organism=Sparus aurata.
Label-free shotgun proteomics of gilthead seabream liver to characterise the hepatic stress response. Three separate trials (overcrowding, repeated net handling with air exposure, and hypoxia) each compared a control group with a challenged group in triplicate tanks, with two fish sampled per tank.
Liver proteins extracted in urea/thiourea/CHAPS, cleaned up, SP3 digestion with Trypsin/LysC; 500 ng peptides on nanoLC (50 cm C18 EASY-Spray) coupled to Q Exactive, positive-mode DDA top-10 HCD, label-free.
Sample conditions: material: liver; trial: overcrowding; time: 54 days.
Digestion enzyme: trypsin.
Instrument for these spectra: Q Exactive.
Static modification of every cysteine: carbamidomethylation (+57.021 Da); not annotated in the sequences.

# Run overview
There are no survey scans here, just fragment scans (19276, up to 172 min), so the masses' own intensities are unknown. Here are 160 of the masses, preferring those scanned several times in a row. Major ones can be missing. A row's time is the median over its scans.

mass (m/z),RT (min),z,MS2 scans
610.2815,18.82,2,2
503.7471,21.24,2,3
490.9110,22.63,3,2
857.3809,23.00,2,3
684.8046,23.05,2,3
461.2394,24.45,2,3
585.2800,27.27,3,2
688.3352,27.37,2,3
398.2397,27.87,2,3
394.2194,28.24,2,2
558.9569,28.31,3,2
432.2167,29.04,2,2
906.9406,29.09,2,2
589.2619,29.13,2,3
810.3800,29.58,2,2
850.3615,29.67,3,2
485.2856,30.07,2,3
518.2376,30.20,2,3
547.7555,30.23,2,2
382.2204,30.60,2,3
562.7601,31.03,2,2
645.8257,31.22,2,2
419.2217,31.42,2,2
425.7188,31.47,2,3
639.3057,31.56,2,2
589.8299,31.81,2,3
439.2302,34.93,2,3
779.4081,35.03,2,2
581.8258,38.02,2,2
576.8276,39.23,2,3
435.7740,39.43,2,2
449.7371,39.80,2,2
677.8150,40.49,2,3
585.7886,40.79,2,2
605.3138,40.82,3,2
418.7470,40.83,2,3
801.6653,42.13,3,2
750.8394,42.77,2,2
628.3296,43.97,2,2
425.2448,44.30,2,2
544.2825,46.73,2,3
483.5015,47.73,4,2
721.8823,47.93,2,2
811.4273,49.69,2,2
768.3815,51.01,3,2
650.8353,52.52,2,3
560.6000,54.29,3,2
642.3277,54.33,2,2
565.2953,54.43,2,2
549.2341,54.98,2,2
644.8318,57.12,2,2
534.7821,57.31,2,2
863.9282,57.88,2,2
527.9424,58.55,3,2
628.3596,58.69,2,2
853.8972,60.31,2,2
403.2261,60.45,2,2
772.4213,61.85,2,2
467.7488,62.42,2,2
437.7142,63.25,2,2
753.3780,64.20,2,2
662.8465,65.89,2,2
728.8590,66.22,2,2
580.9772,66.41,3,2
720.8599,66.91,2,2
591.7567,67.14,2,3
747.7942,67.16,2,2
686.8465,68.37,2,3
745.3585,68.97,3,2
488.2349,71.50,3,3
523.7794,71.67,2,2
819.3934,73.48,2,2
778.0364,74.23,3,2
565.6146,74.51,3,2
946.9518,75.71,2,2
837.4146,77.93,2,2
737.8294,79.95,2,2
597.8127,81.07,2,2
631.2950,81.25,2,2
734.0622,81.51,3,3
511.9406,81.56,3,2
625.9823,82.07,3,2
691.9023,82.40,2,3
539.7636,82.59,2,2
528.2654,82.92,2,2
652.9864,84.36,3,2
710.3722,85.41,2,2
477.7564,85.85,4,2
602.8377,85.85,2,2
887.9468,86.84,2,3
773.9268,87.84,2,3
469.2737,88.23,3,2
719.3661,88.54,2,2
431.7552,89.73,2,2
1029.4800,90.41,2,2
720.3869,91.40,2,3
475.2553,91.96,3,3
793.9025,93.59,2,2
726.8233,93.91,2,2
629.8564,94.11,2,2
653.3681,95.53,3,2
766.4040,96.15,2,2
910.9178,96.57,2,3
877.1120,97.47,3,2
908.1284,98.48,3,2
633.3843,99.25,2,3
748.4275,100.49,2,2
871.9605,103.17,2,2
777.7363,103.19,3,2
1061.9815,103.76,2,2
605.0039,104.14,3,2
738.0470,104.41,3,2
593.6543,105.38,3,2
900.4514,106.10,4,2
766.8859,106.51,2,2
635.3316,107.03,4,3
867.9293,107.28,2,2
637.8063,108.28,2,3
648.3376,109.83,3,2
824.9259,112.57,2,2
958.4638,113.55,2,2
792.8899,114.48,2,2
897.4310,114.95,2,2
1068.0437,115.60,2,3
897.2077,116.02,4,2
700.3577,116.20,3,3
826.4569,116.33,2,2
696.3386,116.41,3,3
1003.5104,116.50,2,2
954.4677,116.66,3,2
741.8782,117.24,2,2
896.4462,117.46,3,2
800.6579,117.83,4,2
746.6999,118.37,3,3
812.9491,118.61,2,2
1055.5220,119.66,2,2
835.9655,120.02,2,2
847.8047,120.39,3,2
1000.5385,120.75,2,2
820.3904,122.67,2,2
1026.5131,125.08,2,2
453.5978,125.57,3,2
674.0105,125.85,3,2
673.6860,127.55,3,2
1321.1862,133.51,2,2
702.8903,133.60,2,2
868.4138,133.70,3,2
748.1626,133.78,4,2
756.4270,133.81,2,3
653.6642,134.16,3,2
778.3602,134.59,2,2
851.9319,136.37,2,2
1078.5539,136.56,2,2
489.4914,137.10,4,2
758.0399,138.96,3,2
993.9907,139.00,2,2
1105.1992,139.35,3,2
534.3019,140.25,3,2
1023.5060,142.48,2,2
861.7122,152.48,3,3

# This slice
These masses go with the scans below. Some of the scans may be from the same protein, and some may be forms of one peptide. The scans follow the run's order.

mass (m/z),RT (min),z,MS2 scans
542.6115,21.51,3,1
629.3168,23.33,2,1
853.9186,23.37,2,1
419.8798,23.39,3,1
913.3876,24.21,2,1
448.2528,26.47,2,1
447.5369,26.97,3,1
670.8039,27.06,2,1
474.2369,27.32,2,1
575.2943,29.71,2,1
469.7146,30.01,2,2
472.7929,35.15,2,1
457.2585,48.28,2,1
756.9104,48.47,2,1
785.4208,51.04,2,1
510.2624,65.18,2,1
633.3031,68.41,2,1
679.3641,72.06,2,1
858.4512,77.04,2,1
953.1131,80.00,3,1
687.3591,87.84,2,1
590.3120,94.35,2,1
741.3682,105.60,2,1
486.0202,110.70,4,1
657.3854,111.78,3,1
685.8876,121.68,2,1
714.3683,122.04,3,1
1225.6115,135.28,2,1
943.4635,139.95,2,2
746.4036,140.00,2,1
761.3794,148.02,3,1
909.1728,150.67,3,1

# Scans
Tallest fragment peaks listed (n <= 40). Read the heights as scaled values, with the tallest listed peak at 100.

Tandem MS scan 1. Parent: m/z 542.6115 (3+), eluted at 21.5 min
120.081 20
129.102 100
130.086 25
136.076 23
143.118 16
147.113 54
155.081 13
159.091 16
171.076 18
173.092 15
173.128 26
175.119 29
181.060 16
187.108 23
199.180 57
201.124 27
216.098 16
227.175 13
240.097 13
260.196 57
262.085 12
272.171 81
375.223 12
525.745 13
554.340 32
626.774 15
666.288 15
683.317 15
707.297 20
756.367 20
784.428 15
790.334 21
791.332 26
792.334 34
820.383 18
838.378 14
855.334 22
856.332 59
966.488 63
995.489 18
Fragment assignments: [(147.11, "y1+ +K"), (260.20, "y2+ +I"), (375.22, "y3+ +D"), (966.49, "y8+"), (756.37, "y13++"), (201.12, "b2+ +LS"), (683.32, "b12++"), (129.10, "y1-H2O+"), (130.09, "y1-NH3+"), (173.13, "a2+"), (707.30, "int PEEHVD")]
Top candidate: LSDSQKPEEHVDIK at M+1
Assignment confidence: strong, 90%
Also possible: none
Protein: Bridge-like lipid transfer protein family member 3B (BLTP3B, A0A671VSM0)

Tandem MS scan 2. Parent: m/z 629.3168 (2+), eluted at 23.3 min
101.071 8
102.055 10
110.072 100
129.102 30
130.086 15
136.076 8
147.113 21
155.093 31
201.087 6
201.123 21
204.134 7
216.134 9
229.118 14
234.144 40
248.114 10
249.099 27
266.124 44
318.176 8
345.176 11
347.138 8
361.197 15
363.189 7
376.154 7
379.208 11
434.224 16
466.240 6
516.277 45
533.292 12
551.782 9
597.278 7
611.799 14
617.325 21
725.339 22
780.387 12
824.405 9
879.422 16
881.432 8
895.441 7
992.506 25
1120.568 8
Fragment assignments: [(147.11, "y1+ +K"), (234.14, "y2+ +S"), (363.19, "y3+ +E"), (434.22, "y4+ +A"), (533.29, "y5+ +V"), (879.42, "y8+ +SMQ"), (992.51, "y9+ +I"), (1120.57, "y10+ +Q"), (266.12, "b2+ +HQ"), (379.21, "b3+ +I"), (466.24, "b4+ +S"), (597.28, "b5+ +M"), (725.34, "b6+ +Q"), (824.41, "b7+ +V"), (895.44, "b8+ +A"), (129.10, "y1-H2O+"), (130.09, "y1-NH3+"), (216.13, "y2-H2O+"), (345.18, "y3-H2O+"), (551.78, "y10-H2O++"), (248.11, "b2-H2O+"), (249.10, "b2-NH3+"), (361.20, "b3-H2O+"), (201.09, "int AE"), (201.12, "int IS"), (347.14, "int SMQ"), (101.07, "immonium Q"), (102.06, "immonium E"), (110.07, "immonium H")]
Top candidate: HQISMQVAESK
Assignment confidence: very strong, 99%
Also possible: none
Protein: 1-acylglycerol-3-phosphate O-acyltransferase 3 (AGPAT3, A0A671XDA4)

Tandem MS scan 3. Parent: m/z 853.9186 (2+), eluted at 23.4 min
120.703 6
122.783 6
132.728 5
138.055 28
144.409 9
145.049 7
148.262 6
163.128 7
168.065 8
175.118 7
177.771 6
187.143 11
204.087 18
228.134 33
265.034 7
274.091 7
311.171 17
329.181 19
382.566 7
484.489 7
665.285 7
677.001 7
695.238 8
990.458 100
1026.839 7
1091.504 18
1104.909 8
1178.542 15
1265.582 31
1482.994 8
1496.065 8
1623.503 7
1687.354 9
Fragment assignments: [(175.12, "y1+ +R"), (990.46, "y10+"), (1091.50, "y11+ +T"), (1178.54, "y12+ +S"), (1265.58, "y13+ +S"), (228.13, "b2+ +VQ"), (329.18, "b3+ +T"), (311.17, "b3-H2O+")]
Top candidate: VQTLSSTPASNSNSASR
Assignment confidence: strong, 90%
Also possible: none
Protein: lysophospholipase (PNPLA7, A0A671UMX6)

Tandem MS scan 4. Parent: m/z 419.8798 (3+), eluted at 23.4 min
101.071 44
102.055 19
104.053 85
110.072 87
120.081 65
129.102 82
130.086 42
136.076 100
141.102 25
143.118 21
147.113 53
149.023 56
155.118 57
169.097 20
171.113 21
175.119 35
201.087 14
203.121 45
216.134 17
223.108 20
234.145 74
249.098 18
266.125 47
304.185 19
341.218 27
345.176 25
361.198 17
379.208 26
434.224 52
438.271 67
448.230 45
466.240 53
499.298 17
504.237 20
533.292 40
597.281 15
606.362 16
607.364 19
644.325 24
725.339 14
The same neutral mass as scan 2, in a different charge state and at about the same time. Shared peaks include scan 2's b3+, b4+, b5+, b6+, y1+, y2+, y4+ and y5+.
Fragment assignments: [(147.11, "y1+ +K"), (234.15, "y2+ +S"), (434.22, "y4+ +AE"), (533.29, "y5+ +V"), (266.13, "b2+ +HQ"), (379.21, "b3+ +I"), (466.24, "b4+ +S"), (597.28, "b5+ +M"), (725.34, "b6+ +Q"), (448.23, "b8++ +VA"), (129.10, "y1-H2O+"), (130.09, "y1-NH3+"), (216.13, "y2-H2O+"), (345.18, "y3-H2O+"), (644.33, "y6-NH3+"), (249.10, "b2-NH3+"), (361.20, "b3-H2O+"), (504.24, "b9-NH3++"), (143.12, "int VA-CO"), (171.11, "int VA"), (201.09, "int AE"), (101.07, "immonium Q"), (102.06, "immonium E"), (104.05, "immonium M"), (110.07, "immonium H")]
Top candidate: HQISMQVAESK
Assignment confidence: very strong, 99%
Also possible: none
Protein: 1-acylglycerol-3-phosphate O-acyltransferase 3 (AGPAT3, A0A671XDA4)

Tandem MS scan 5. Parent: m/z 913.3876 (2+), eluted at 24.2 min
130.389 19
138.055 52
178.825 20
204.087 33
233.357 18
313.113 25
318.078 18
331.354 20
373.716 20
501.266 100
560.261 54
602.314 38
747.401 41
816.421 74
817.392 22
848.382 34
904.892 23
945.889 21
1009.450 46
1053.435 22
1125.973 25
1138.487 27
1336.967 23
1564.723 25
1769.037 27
Fragment assignments: [(501.27, "y4+"), (602.31, "y5+ +T"), (1009.45, "y8+ +YDE"), (1138.49, "y9+ +E"), (313.11, "b3-NH3+"), (904.89, "p-NH3++")]
Top candidate: QSNQETEYDETPQEK
Assignment confidence: strong, 90%
Also possible: none
Protein: U3 small nucleolar RNA-interacting protein 2 (RRP9, A0A671TEI5)

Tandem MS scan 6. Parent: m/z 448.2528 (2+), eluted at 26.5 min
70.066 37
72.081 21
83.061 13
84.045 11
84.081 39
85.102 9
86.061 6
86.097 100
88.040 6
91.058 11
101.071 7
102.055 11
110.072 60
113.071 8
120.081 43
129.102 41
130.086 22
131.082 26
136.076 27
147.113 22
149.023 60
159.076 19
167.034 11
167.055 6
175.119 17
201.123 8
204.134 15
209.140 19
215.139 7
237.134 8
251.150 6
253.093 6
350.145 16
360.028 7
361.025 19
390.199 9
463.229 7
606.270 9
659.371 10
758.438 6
Fragment assignments: [(175.12, "y1+ +R"), (659.37, "y5+"), (758.44, "y6+ +V"), (237.13, "b2+ +HV"), (209.14, "a2+"), (72.08, "immonium V"), (84.05, "immonium E-H2O"), (86.10, "immonium L/I"), (102.06, "immonium E"), (110.07, "immonium H")]
Top candidate: HVEELLR
Assignment confidence: very weak, 30%
Also possible: something unlisted, moderate, 70%
Protein: Signal transducer and activator of transcription (stat5a, A0A671XXQ2), if the peptide is right

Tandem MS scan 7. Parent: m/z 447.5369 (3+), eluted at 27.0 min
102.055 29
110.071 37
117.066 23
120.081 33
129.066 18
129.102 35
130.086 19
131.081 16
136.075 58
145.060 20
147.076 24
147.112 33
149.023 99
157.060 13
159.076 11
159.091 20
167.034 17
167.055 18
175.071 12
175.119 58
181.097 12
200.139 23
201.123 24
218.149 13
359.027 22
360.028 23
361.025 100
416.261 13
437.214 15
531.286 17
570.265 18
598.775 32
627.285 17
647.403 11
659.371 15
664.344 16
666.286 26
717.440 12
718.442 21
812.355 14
Fragment assignments: [(175.12, "y1+ +R"), (437.21, "y3+ +FD"), (812.36, "y6+ +PYD"), (570.27, "y10++"), (598.78, "y11++ +G"), (627.29, "y12++ +G"), (145.06, "b2+ +SG"), (117.07, "a2+"), (120.08, "immonium F"), (136.08, "immonium Y")]
Top candidate: SGGGGGRPYDFDR
Assignment confidence: very strong, 99%
Also possible: none
Protein: Heterogeneous nuclear ribonucleoprotein A1b (HNRNPA1L2, A0A671X7L2)

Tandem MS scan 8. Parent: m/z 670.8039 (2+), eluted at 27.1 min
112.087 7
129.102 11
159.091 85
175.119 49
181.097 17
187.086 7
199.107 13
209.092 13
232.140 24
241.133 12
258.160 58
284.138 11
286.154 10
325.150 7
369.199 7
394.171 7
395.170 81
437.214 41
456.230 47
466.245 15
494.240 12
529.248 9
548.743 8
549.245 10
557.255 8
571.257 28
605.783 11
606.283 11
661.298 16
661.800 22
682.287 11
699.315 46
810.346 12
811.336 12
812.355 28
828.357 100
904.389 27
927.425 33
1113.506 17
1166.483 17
Fragment assignments: [(175.12, "y1+ +R"), (232.14, "y2+ +G"), (369.20, "y3+ +H"), (456.23, "y4+ +S"), (571.26, "y5+ +D"), (699.32, "y6+ +Q"), (828.36, "y7+ +E"), (927.43, "y8+ +V"), (1113.51, "y9+ +W"), (557.26, "y9++"), (605.78, "y10++ +P"), (682.29, "y6-NH3+"), (810.35, "y7-H2O+"), (811.34, "y7-NH3+"), (548.74, "y9-NH3++"), (209.09, "b2-H2O+"), (395.17, "b3-H2O+"), (494.24, "b4-H2O+"), (199.11, "a2+"), (661.30, "p-H2O++"), (258.16, "int WV-CO"), (284.14, "int PW"), (286.15, "int WV"), (112.09, "immonium R-NH3"), (159.09, "immonium W"), (549.25, "y9-NH3++ isotope"), (606.28, "y10++ isotope"), (661.80, "p-H2O++ isotope")]
Top candidate: EPWVEQDSHGR at M+1
Assignment confidence: strong, 90%
Also possible: none
Protein: 4-hydroxyphenylpyruvate dioxygenase (hpda, A0A671TRB6)

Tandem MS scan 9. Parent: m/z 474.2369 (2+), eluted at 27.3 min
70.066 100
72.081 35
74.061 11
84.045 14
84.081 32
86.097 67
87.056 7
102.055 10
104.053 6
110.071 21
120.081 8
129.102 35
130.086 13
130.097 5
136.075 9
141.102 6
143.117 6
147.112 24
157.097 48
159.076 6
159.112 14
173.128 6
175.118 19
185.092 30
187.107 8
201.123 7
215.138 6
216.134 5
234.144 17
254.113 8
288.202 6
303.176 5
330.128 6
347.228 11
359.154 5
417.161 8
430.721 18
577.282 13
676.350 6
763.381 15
Fragment assignments: [(147.11, "y1+ +K"), (234.14, "y2+ +S"), (347.23, "y3+ +I"), (577.28, "y5+ +DD"), (676.35, "y6+ +V"), (763.38, "y7+ +S"), (430.72, "y8++ +P"), (185.09, "b2+ +SP"), (129.10, "y1-H2O+"), (130.09, "y1-NH3+"), (216.13, "y2-H2O+"), (254.11, "b3-H2O+"), (157.10, "a2+"), (159.11, "int SV-CO"), (173.13, "int IS-CO"), (187.11, "int SV"), (201.12, "int IS"), (330.13, "int VDD"), (417.16, "int SVDD"), (70.07, "immonium P"), (72.08, "immonium V"), (84.08, "immonium K-NH3"), (86.10, "immonium L/I")]
Top candidate: SPSVDDISK
Assignment confidence: very strong, 99%
Also possible: none
Protein: 3-hydroxyisobutyryl-CoA hydrolase (HIBCH, A0A671U7J7)

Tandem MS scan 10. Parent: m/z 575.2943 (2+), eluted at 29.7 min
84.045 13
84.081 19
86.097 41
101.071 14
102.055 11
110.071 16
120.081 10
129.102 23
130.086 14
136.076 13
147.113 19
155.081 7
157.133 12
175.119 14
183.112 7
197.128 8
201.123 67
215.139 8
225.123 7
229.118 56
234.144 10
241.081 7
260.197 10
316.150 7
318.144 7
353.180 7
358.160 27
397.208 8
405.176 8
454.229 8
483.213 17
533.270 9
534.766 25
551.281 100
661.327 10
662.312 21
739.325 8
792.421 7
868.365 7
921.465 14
Fragment assignments: [(147.11, "y1+ +K"), (234.14, "y2+ +S"), (397.21, "y3+ +Y"), (454.23, "y4+ +G"), (551.28, "y5+ +P"), (792.42, "y7+ +IQ"), (921.47, "y8+ +E"), (229.12, "b2+ +VE"), (358.16, "b3+ +E"), (129.10, "y1-H2O+"), (130.09, "y1-NH3+"), (533.27, "y5-H2O+"), (661.33, "y6-H2O+"), (662.31, "y6-NH3+"), (201.12, "a2+"), (155.08, "int PG"), (318.14, "int PGY"), (405.18, "int PGYS"), (84.05, "immonium E-H2O"), (84.08, "immonium K-NH3"), (86.10, "immonium L/I"), (101.07, "immonium Q"), (102.06, "immonium E"), (136.08, "immonium Y")]
Top candidate: VEEIQPGYSK
Assignment confidence: very strong, 99%
Also possible: none
Protein: Regulator of microtubule dynamics protein 2 (LOC115597072, A0A671TSQ5)

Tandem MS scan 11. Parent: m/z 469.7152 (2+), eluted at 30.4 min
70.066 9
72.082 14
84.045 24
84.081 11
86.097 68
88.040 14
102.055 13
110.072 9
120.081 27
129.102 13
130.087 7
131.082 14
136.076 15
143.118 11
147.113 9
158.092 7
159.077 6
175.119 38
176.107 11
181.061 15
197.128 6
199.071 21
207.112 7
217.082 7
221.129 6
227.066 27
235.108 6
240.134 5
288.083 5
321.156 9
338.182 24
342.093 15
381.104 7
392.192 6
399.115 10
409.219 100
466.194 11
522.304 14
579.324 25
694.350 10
Fragment assignments: [(175.12, "y1+ +R"), (338.18, "y2+ +Y"), (409.22, "y3+ +A"), (522.30, "y4+ +I"), (579.32, "y5+ +G"), (694.35, "y6+ +D"), (158.09, "y1-NH3+"), (321.16, "y2-NH3+"), (392.19, "y3-NH3+"), (227.07, "b2-H2O+"), (342.09, "b3-H2O+"), (399.12, "b4-H2O+"), (102.06, "a1+"), (217.08, "a2+"), (207.11, "int AY-CO"), (235.11, "int AY"), (288.08, "int DDG"), (84.05, "immonium E-H2O"), (86.10, "immonium L/I"), (88.04, "immonium D"), (136.08, "immonium Y")]
Top candidate: EDDGIAYR
Assignment confidence: very strong, 99%
Also possible: none
Protein: Peroxiredoxin-1 (PRDX1, A0A671UQR2)

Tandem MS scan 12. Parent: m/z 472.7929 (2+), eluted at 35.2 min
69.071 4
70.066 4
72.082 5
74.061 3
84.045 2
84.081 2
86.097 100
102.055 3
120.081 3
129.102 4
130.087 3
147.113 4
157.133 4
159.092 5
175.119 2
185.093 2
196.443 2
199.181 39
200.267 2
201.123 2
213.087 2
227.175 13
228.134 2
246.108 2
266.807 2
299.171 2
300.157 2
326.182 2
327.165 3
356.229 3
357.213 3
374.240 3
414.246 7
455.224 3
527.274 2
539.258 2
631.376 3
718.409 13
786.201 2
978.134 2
Fragment assignments: none
Top candidate: unknown

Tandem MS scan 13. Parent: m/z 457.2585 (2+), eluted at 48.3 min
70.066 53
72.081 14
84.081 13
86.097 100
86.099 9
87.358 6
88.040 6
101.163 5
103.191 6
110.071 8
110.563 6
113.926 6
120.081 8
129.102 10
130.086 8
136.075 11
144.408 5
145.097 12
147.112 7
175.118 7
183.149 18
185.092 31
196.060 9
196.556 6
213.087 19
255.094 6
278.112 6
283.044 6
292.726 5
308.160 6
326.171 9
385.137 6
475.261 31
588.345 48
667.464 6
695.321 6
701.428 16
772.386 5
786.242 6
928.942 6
Fragment assignments: [(175.12, "y1+ +R"), (475.26, "y4+ +SNV"), (588.35, "y5+ +L"), (701.43, "y6+ +I"), (213.09, "b2+ +DP"), (326.17, "b3+ +I"), (308.16, "b3-H2O+"), (88.04, "a1+"), (185.09, "a2+"), (70.07, "immonium P"), (72.08, "immonium V"), (86.10, "immonium L/I")]
Top candidate: DPILSNVR
Assignment confidence: very strong, 99%
Also possible: none
Protein: Glycogen [starch] synthase (GYS2, A0A671V7A9)

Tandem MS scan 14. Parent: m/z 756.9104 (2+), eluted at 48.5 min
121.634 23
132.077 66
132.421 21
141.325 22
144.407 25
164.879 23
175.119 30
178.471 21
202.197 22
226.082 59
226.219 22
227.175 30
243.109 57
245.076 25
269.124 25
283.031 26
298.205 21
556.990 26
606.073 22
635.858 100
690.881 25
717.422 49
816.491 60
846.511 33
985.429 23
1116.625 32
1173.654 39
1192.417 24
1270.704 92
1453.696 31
Fragment assignments: [(175.12, "y1+ +R"), (717.42, "y6+"), (816.49, "y7+ +V"), (1116.63, "y11+"), (1173.65, "y12+ +G"), (1270.70, "y13+ +P"), (635.86, "y13++"), (243.11, "b2+ +NQ"), (690.88, "y14-H2O++"), (226.08, "b2-NH3+"), (269.12, "int PGGG")]
Top candidate: NQPGGGSVVTTQVIR
Assignment confidence: strong, 90%
Also possible: none
Protein: Plac8 onzin related protein 1 (A0A671W3Y9)

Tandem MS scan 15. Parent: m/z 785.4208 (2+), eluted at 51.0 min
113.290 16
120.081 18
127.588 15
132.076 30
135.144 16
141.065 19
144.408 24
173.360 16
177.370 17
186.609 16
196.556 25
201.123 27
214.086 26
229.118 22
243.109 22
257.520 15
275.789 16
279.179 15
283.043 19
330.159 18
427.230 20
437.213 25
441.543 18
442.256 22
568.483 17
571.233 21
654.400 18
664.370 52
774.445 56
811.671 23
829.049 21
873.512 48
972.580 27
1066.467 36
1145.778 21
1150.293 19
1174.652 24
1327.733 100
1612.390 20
Compared with scan 14, this peptide measures about 57.02 Da heavier. Recurring here: that scan's b2+. Moved by the same mass, divided by the ion's charge: that scan's y6+ to 774.45 (y7+ here), y7+ to 873.51 (y8+ here), y13+ to 1327.73 (y14+ here), y13++ to 664.37 (y14++ here).
Fragment assignments: [(774.45, "y7+"), (873.51, "y8+ +V"), (972.58, "y9+ +V"), (1327.73, "y14+"), (664.37, "y14++"), (243.11, "b2+ +NQ")]
Top candidate: NQPGGGSVVTTQVIRG
Assignment confidence: strong, 90%
Also possible: none
Protein: Plac8 onzin related protein 1 (A0A671W3Y9)

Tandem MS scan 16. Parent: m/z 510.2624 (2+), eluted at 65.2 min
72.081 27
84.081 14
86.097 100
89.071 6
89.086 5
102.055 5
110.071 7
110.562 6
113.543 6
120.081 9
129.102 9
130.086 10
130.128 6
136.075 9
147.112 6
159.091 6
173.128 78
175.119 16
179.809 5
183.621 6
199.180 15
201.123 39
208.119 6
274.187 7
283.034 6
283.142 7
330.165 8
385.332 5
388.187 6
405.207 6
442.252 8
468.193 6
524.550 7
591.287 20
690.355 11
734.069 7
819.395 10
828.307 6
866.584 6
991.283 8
Fragment assignments: [(175.12, "y1+ +R"), (405.21, "y3+ +TE"), (591.29, "y4+ +W"), (690.36, "y5+ +V"), (819.40, "y6+ +E"), (201.12, "b2+ +SL"), (330.17, "b3+ +E"), (173.13, "a2+"), (72.08, "immonium V"), (86.10, "immonium L/I"), (102.06, "immonium E"), (159.09, "immonium W")]
Top candidate: SLEVWTER
Assignment confidence: very strong, 99%
Also possible: none
Protein: Solute carrier family 2 member 2 (SLC2A2, A0A671YTL9)

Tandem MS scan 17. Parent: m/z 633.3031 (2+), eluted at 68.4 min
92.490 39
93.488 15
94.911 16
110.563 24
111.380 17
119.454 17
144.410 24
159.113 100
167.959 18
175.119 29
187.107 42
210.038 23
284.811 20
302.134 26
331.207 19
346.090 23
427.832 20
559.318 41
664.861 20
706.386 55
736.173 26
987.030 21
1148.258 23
Fragment assignments: [(175.12, "y1+ +R"), (331.21, "y3+ +VG"), (559.32, "y5+ +VE"), (706.39, "y6+ +F"), (187.11, "b2+ +SV"), (302.13, "b3+ +D"), (159.11, "a2+")]
Top candidate: SVDEEFVEVGR
Assignment confidence: very strong, 99%
Also possible: none
Protein: cAMP-dependent protein kinase type I-alpha regulatory subunit (PRKAR1A, A0A671UCD8)

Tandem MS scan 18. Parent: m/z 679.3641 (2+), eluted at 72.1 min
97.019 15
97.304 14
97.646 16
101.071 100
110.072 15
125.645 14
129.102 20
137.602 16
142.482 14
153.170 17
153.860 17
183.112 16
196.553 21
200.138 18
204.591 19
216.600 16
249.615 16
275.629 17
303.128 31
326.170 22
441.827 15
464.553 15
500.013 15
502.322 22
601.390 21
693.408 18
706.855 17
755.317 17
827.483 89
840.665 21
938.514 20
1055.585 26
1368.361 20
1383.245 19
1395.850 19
Fragment assignments: [(502.32, "y4+"), (601.39, "y5+ +V"), (827.48, "y7+ +PE"), (1055.59, "y9+ +VE"), (303.13, "b3+ +SSQ"), (129.10, "y1-H2O+"), (938.51, "y8-H2O+"), (326.17, "int VEP"), (101.07, "immonium Q")]
Top candidate: SSQVEPEVLLEK
Assignment confidence: strong, 85%
Also possible: something unlisted, very weak, 15%
Protein: 3-hydroxyisobutyryl-CoA hydrolase (HIBCH, A0A671U7J7)

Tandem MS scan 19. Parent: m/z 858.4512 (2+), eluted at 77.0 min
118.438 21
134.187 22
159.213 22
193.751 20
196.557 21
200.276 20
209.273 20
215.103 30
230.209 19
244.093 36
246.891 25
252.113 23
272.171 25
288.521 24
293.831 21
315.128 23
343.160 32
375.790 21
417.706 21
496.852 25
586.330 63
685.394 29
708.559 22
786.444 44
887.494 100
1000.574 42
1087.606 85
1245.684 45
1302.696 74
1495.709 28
Fragment assignments: [(272.17, "y2+ +PR"), (586.33, "y5+ +LSN"), (685.39, "y6+ +V"), (786.44, "y7+ +T"), (887.49, "y8+ +T"), (1000.57, "y9+ +I"), (1087.61, "y10+ +S"), (1245.68, "y12+ +SA"), (1302.70, "y13+ +G"), (215.10, "b2+ +VD"), (343.16, "b3+ +Q"), (244.09, "int DQ"), (315.13, "int DQA")]
Top candidate: VDQAGSASITTVLSNPR
Assignment confidence: very strong, 99%
Also possible: none
Protein: N-acyl-aromatic-L-amino acid amidohydrolase (LOC115583304, A0A671TVW0)

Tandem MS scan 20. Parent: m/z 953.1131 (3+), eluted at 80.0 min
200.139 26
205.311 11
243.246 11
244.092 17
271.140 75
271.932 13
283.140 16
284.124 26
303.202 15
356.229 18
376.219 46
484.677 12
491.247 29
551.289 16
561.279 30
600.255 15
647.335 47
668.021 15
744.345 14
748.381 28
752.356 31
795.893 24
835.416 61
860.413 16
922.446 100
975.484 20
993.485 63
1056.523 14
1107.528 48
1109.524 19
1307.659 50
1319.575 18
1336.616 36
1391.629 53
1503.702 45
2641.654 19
Fragment assignments: [(376.22, "y4+"), (491.25, "y5+ +D"), (647.34, "y7+ +GV"), (748.38, "y8+ +T"), (835.42, "y9+ +S"), (922.45, "y10+ +S"), (993.49, "y11+ +A"), (1107.53, "y12+ +N"), (1503.70, "y16+"), (752.36, "y16++"), (271.14, "b3+ +GVN"), (975.48, "b11+"), (200.14, "y2-H2O+"), (551.29, "b7-H2O+"), (1336.62, "b14-H2O+"), (283.14, "int PAN")]
Top candidate: GVNIGGAGSYVYDTPANNNASSTGVDSAAK
Assignment confidence: strong, 90%
Also possible: none
Protein: Cysteine-rich protein 2 (CRIP2, A0A671YVS2)

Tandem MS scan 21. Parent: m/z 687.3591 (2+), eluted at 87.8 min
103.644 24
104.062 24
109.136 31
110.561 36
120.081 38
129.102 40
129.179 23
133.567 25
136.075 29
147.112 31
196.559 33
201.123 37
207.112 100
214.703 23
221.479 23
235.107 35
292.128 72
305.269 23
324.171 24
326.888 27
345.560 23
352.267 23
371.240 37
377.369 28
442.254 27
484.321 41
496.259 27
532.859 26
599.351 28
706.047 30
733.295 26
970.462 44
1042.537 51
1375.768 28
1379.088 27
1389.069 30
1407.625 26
Fragment assignments: [(371.24, "y3+ +PVR"), (484.32, "y4+ +L"), (599.35, "y5+ +D"), (1042.54, "y9+"), (201.12, "b2+ +VT")]
Top candidate: VTMSDQLDLPVR
Assignment confidence: strong, 90%
Also possible: none
Protein: Importin 7 (IPO7, A0A671WA35)

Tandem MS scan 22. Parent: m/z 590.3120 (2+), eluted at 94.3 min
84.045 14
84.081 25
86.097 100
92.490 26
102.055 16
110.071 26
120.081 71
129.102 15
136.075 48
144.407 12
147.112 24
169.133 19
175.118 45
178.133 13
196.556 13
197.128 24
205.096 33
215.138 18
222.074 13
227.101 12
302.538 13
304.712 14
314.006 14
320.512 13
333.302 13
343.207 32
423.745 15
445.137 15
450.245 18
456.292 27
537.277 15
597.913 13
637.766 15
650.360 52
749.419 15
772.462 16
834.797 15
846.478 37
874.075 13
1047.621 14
Fragment assignments: [(175.12, "y1+ +R"), (450.25, "y4+ +GFA"), (537.28, "y5+ +S"), (650.36, "y6+ +L"), (749.42, "y7+ +V"), (846.48, "y8+ +P"), (423.75, "y8++"), (205.10, "b2+ +FG"), (169.13, "int PV-CO"), (197.13, "int PV"), (227.10, "int EP"), (84.05, "immonium E-H2O"), (86.10, "immonium L/I"), (102.06, "immonium E"), (120.08, "immonium F")]
Top candidate: FGEPVLSGFAR
Assignment confidence: very strong, 99%
Also possible: none
Protein: Phosphoribosylformylglycinamidine synthase (PFAS, A0A671VX58)

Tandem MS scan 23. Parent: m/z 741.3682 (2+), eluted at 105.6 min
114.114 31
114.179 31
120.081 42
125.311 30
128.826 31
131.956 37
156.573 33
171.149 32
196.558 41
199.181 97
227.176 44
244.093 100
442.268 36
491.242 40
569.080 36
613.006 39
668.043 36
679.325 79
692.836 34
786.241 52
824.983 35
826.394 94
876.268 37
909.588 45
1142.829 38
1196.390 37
Fragment assignments: [(491.24, "y4+"), (679.33, "y6+ +TS"), (826.39, "y7+ +F"), (227.18, "b2+ +LL"), (199.18, "a2+"), (120.08, "immonium F")]
Top candidate: LLDQWFTSTQDK
Assignment confidence: strong, 90%
Also possible: none
Protein: Jagunal homolog 1b (JAGN1, A0A671YXP9)

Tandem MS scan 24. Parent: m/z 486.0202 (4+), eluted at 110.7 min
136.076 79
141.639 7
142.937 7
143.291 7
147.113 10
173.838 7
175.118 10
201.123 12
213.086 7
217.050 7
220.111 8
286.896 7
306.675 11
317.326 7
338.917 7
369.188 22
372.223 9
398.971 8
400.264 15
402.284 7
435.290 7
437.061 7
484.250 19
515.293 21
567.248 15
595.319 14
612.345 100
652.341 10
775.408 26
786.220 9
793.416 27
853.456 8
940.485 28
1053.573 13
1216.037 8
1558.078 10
Fragment assignments: [(147.11, "y1+ +K"), (400.26, "y3+ +RP"), (515.29, "y4+ +D"), (612.35, "y5+ +P"), (306.68, "y5++"), (775.41, "y6+ +Y"), (201.12, "b2+ +IS"), (793.42, "b7+"), (1053.57, "b9+ +LF"), (595.32, "y5-NH3+"), (213.09, "int PD"), (369.19, "int PDR"), (136.08, "immonium Y")]
Top candidate: ISDLNHLLFLYPDRPK
Assignment confidence: very strong, 99%
Also possible: none
Protein: Signal transducer and activator of transcription (stat5a, A0A671XXQ2)

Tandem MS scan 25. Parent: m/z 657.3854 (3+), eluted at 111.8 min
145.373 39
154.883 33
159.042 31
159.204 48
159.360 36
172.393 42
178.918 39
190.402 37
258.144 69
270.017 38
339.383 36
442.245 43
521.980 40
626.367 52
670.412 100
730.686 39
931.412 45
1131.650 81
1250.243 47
Fragment assignments: [(670.41, "y6+"), (1131.65, "y10+"), (258.14, "b3+ +GVT")]
Top candidate: GVTIAAGGVLPNIHPELLAK
Assignment confidence: weak, 60%
Also possible: something unlisted, weak, 40%
Protein: MacroH2A.1 histone (MACROH2A1, A0A671Y4B6), if the peptide is right

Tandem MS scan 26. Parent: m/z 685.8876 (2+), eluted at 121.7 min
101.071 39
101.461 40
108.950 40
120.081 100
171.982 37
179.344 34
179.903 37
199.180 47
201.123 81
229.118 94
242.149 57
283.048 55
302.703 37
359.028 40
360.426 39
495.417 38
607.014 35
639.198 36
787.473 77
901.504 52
Fragment assignments: [(787.47, "y7+"), (901.50, "y8+ +N"), (229.12, "b2+ +DL"), (201.12, "a2+"), (101.07, "immonium Q")]
Top candidate: DLLQNPLLYGPK
Assignment confidence: strong, 90%
Also possible: none
Protein: Zgc:136493 (LOC115579478, A0A671TRR3)

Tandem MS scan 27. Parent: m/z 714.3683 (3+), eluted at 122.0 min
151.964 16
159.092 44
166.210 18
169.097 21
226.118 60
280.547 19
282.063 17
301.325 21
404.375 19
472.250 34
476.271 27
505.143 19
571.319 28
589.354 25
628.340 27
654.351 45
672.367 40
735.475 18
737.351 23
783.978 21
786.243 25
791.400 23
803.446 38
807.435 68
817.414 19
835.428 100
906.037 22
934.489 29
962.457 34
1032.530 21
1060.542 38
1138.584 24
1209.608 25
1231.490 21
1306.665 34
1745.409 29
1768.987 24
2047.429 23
Fragment assignments: [(476.27, "y4+"), (589.35, "y5+ +I"), (803.45, "y7+ +DV"), (934.49, "y8+ +M"), (1138.58, "y10+ +GF"), (1209.61, "y11+ +A"), (1306.67, "y12+ +P"), (472.25, "b4+"), (571.32, "b5+ +V"), (672.37, "b6+ +T"), (835.43, "b7+ +Y"), (1060.54, "b10+ +PAG"), (654.35, "b6-H2O+"), (817.41, "b7-H2O+"), (807.44, "a7+"), (169.10, "int PA"), (226.12, "int PAG")]
Top candidate: VRTDVTYPAGFMDVISIEK
Assignment confidence: very strong, 99%
Also possible: none
Protein: 40S ribosomal protein S4 (RPS4Y2, A0A671VF40)

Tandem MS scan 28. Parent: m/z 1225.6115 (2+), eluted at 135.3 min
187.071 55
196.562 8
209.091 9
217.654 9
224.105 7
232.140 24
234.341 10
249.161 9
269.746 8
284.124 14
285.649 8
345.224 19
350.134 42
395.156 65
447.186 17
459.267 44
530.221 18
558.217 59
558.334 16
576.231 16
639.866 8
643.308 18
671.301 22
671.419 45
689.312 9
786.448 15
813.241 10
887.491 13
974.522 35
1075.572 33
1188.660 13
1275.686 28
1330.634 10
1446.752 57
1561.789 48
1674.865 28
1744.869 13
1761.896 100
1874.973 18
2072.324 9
Fragment assignments: [(232.14, "y2+ +GR"), (345.22, "y3+ +L"), (459.27, "y4+ +N"), (558.33, "y5+ +V"), (671.42, "y6+ +L"), (786.45, "y7+ +D"), (887.49, "y8+ +T"), (974.52, "y9+ +S"), (1075.57, "y10+ +T"), (1188.66, "y11+ +L"), (1275.69, "y12+ +S"), (1446.75, "y14+ +GN"), (1561.79, "y15+ +D"), (1674.87, "y16+ +L"), (1761.90, "y17+ +S"), (1874.97, "y18+ +I"), (284.12, "b3+ +EPG"), (576.23, "b5+ +EY"), (689.31, "b6+ +I"), (1744.87, "y17-NH3+"), (209.09, "b2-H2O+"), (395.16, "b4-H2O+"), (558.22, "b5-H2O+"), (671.30, "b6-H2O+"), (187.07, "int GE"), (350.13, "int GEY"), (447.19, "int PGEY")]
Top candidate: EPGEYISLDGNSLTSTDLVNLGR
Assignment confidence: very strong, 99%
Also possible: none
Protein: Histidine ammonia-lyase (HAL, A0A671U271)

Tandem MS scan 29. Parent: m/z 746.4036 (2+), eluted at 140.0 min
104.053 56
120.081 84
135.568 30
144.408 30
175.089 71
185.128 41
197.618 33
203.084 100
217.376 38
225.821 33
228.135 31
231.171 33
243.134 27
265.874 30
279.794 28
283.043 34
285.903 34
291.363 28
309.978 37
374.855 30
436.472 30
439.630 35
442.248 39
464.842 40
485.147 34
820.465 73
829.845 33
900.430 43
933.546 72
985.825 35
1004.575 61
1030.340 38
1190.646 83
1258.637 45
Fragment assignments: [(820.47, "y7+"), (933.55, "y8+ +L"), (1004.58, "y9+ +A"), (1190.65, "y11+ +GE"), (203.08, "b2+ +MA"), (175.09, "a2+"), (185.13, "int AL"), (228.14, "int NL"), (104.05, "immonium M"), (120.08, "immonium F")]
Top candidate: MAVGEALTNLVFAR
Assignment confidence: strong, 90%
Also possible: none
Protein: Phosphoribosylformylglycinamidine synthase (PFAS, A0A671VX58)

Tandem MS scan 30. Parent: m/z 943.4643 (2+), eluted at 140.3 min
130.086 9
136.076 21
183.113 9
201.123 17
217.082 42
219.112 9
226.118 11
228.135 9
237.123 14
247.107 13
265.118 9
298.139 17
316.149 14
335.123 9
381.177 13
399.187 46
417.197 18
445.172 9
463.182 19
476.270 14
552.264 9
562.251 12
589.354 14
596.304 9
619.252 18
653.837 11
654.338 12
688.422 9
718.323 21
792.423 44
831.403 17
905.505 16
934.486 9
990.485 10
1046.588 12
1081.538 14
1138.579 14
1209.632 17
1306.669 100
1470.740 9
Relative to scan 27, this peptide measures about 255.17 Da lighter. The peaks in common include scan 27's y4+, y5+, y8+, y10+ and y12+. Moved by the same mass: scan 27's b4+ to 217.08 (b2+ here), b5+ to 316.15 (b3+ here), b6+ to 417.20 (b4+ here).
Fragment assignments: [(476.27, "y4+"), (589.35, "y5+ +I"), (688.42, "y6+ +V"), (934.49, "y8+ +MD"), (1138.58, "y10+ +GF"), (1306.67, "y12+ +PA"), (653.84, "y12++"), (217.08, "b2+ +TD"), (316.15, "b3+ +V"), (417.20, "b4+ +T"), (130.09, "y1-NH3+"), (596.30, "y11-H2O++"), (298.14, "b3-H2O+"), (399.19, "b4-H2O+"), (562.25, "b5-H2O+"), (183.11, "int VT-H2O"), (201.12, "int VT"), (226.12, "int PAG"), (237.12, "int TY-CO"), (247.11, "int TY-H2O"), (265.12, "int TY"), (619.25, "int PAGFMD"), (136.08, "immonium Y"), (654.34, "y12++ isotope")]
Top candidate: TDVTYPAGFMDVISIEK
Assignment confidence: very strong, 99%
Also possible: none
Protein: 40S ribosomal protein S4 (RPS4Y2, A0A671VF40)

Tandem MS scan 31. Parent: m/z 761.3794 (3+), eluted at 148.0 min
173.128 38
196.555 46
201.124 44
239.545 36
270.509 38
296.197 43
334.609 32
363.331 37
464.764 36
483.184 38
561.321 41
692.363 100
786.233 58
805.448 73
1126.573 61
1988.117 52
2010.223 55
Fragment assignments: [(561.32, "y5+"), (692.36, "y6+ +M"), (805.45, "y7+ +L"), (1126.57, "y10+ +GTY"), (201.12, "y2-NH3+"), (483.18, "b5-H2O+")]
Top candidate: EDGAQQISLDVGTYLMTELAK
Assignment confidence: weak, 60%
Also possible: something unlisted, weak, 40%
Protein: Alanine--glyoxylate aminotransferase 2, mitochondrial (AGXT2, A0A671W0F8), if the peptide is right

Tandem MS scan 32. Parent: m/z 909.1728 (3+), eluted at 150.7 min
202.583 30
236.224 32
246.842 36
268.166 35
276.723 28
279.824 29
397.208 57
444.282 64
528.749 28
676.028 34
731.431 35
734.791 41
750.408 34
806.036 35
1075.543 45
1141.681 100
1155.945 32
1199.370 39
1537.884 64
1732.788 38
Fragment assignments: [(444.28, "y4+"), (731.43, "y7+ +SSL"), (1141.68, "y11+"), (1537.88, "y15+"), (1075.54, "b9+"), (268.17, "int PAV"), (397.21, "int PAVE")]
Top candidate: IQAMFLWNALPAVEPSLLSSLPSLK
Assignment confidence: weak, 60%
Also possible: something unlisted, weak, 40%
Protein: Zgc:136493 (LOC115579478, A0A671TRR3), if the peptide is right

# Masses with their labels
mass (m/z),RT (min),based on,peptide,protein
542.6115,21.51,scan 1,LSDSQKPEEHVDIK at M+1,BLTP3B
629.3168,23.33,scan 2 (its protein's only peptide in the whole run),HQISMQVAESK,AGPAT3 (rests on one peptide)
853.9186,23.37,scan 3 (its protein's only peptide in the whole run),VQTLSSTPASNSNSASR,PNPLA7 (rests on one peptide)
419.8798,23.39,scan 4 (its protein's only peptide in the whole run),HQISMQVAESK,AGPAT3 (rests on one peptide)
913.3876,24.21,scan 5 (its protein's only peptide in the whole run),QSNQETEYDETPQEK,RRP9 (rests on one peptide)
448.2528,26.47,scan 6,HVEELLR (only a guess),"stat5a, if the peptide is right"
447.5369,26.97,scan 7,SGGGGGRPYDFDR,HNRNPA1L2
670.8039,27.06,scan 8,EPWVEQDSHGR at M+1,hpda
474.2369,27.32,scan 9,SPSVDDISK,HIBCH
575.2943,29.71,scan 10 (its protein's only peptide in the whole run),VEEIQPGYSK,Regulator of microtubule dynamics protein 2 (A0A671TSQ5) (rests on one peptide)
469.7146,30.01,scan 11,EDDGIAYR,PRDX1
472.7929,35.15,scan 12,unknown,-
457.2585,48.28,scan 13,DPILSNVR,GYS2
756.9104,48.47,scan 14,NQPGGGSVVTTQVIR,Plac8 onzin related protein 1 (A0A671W3Y9)
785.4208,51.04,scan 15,NQPGGGSVVTTQVIRG,Plac8 onzin related protein 1 (A0A671W3Y9)
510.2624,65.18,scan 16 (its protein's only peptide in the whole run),SLEVWTER,SLC2A2 (rests on one peptide)
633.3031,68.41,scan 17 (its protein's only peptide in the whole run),SVDEEFVEVGR,PRKAR1A (rests on one peptide)
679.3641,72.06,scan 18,SSQVEPEVLLEK,HIBCH
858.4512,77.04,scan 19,VDQAGSASITTVLSNPR,N-acyl-aromatic-L-amino acid amidohydrolase (A0A671TVW0)
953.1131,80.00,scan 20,GVNIGGAGSYVYDTPANNNASSTGVDSAAK,CRIP2
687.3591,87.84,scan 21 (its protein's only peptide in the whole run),VTMSDQLDLPVR,IPO7 (rests on one peptide)
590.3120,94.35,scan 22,FGEPVLSGFAR,PFAS
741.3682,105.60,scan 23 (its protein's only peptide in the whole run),LLDQWFTSTQDK,JAGN1 (rests on one peptide)
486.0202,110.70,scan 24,ISDLNHLLFLYPDRPK,stat5a
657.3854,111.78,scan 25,GVTIAAGGVLPNIHPELLAK (uncertain),"MACROH2A1, if the peptide is right"
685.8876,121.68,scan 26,DLLQNPLLYGPK,Zgc:136493 (A0A671TRR3)
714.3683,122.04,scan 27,VRTDVTYPAGFMDVISIEK,RPS4Y2
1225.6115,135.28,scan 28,EPGEYISLDGNSLTSTDLVNLGR,HAL
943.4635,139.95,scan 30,TDVTYPAGFMDVISIEK,RPS4Y2
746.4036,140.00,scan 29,MAVGEALTNLVFAR,PFAS
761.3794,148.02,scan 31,EDGAQQISLDVGTYLMTELAK (uncertain),"AGXT2, if the peptide is right"
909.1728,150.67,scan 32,IQAMFLWNALPAVEPSLLSSLPSLK (uncertain),"Zgc:136493 (A0A671TRR3), if the peptide is right"

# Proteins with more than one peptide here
- Scans 9 and 18: 2 peptides of 3-hydroxyisobutyryl-CoA hydrolase (HIBCH, A0A671U7J7). These scans cover residues 28-39 and 216-224 of its 368 residues.
- Scans 14 and 15: 2 peptides of Plac8 onzin related protein 1 (A0A671W3Y9). These scans cover residues 135-150 of its 150 residues.
- Scans 22 and 29: 2 peptides of Phosphoribosylformylglycinamidine synthase (PFAS, A0A671VX58). These scans cover residues 458-468 and 797-810 of its 1382 residues.
- Scans 27 and 30: 2 peptides of 40S ribosomal protein S4 (RPS4Y2, A0A671VF40). These scans cover residues 76-94 of its 263 residues.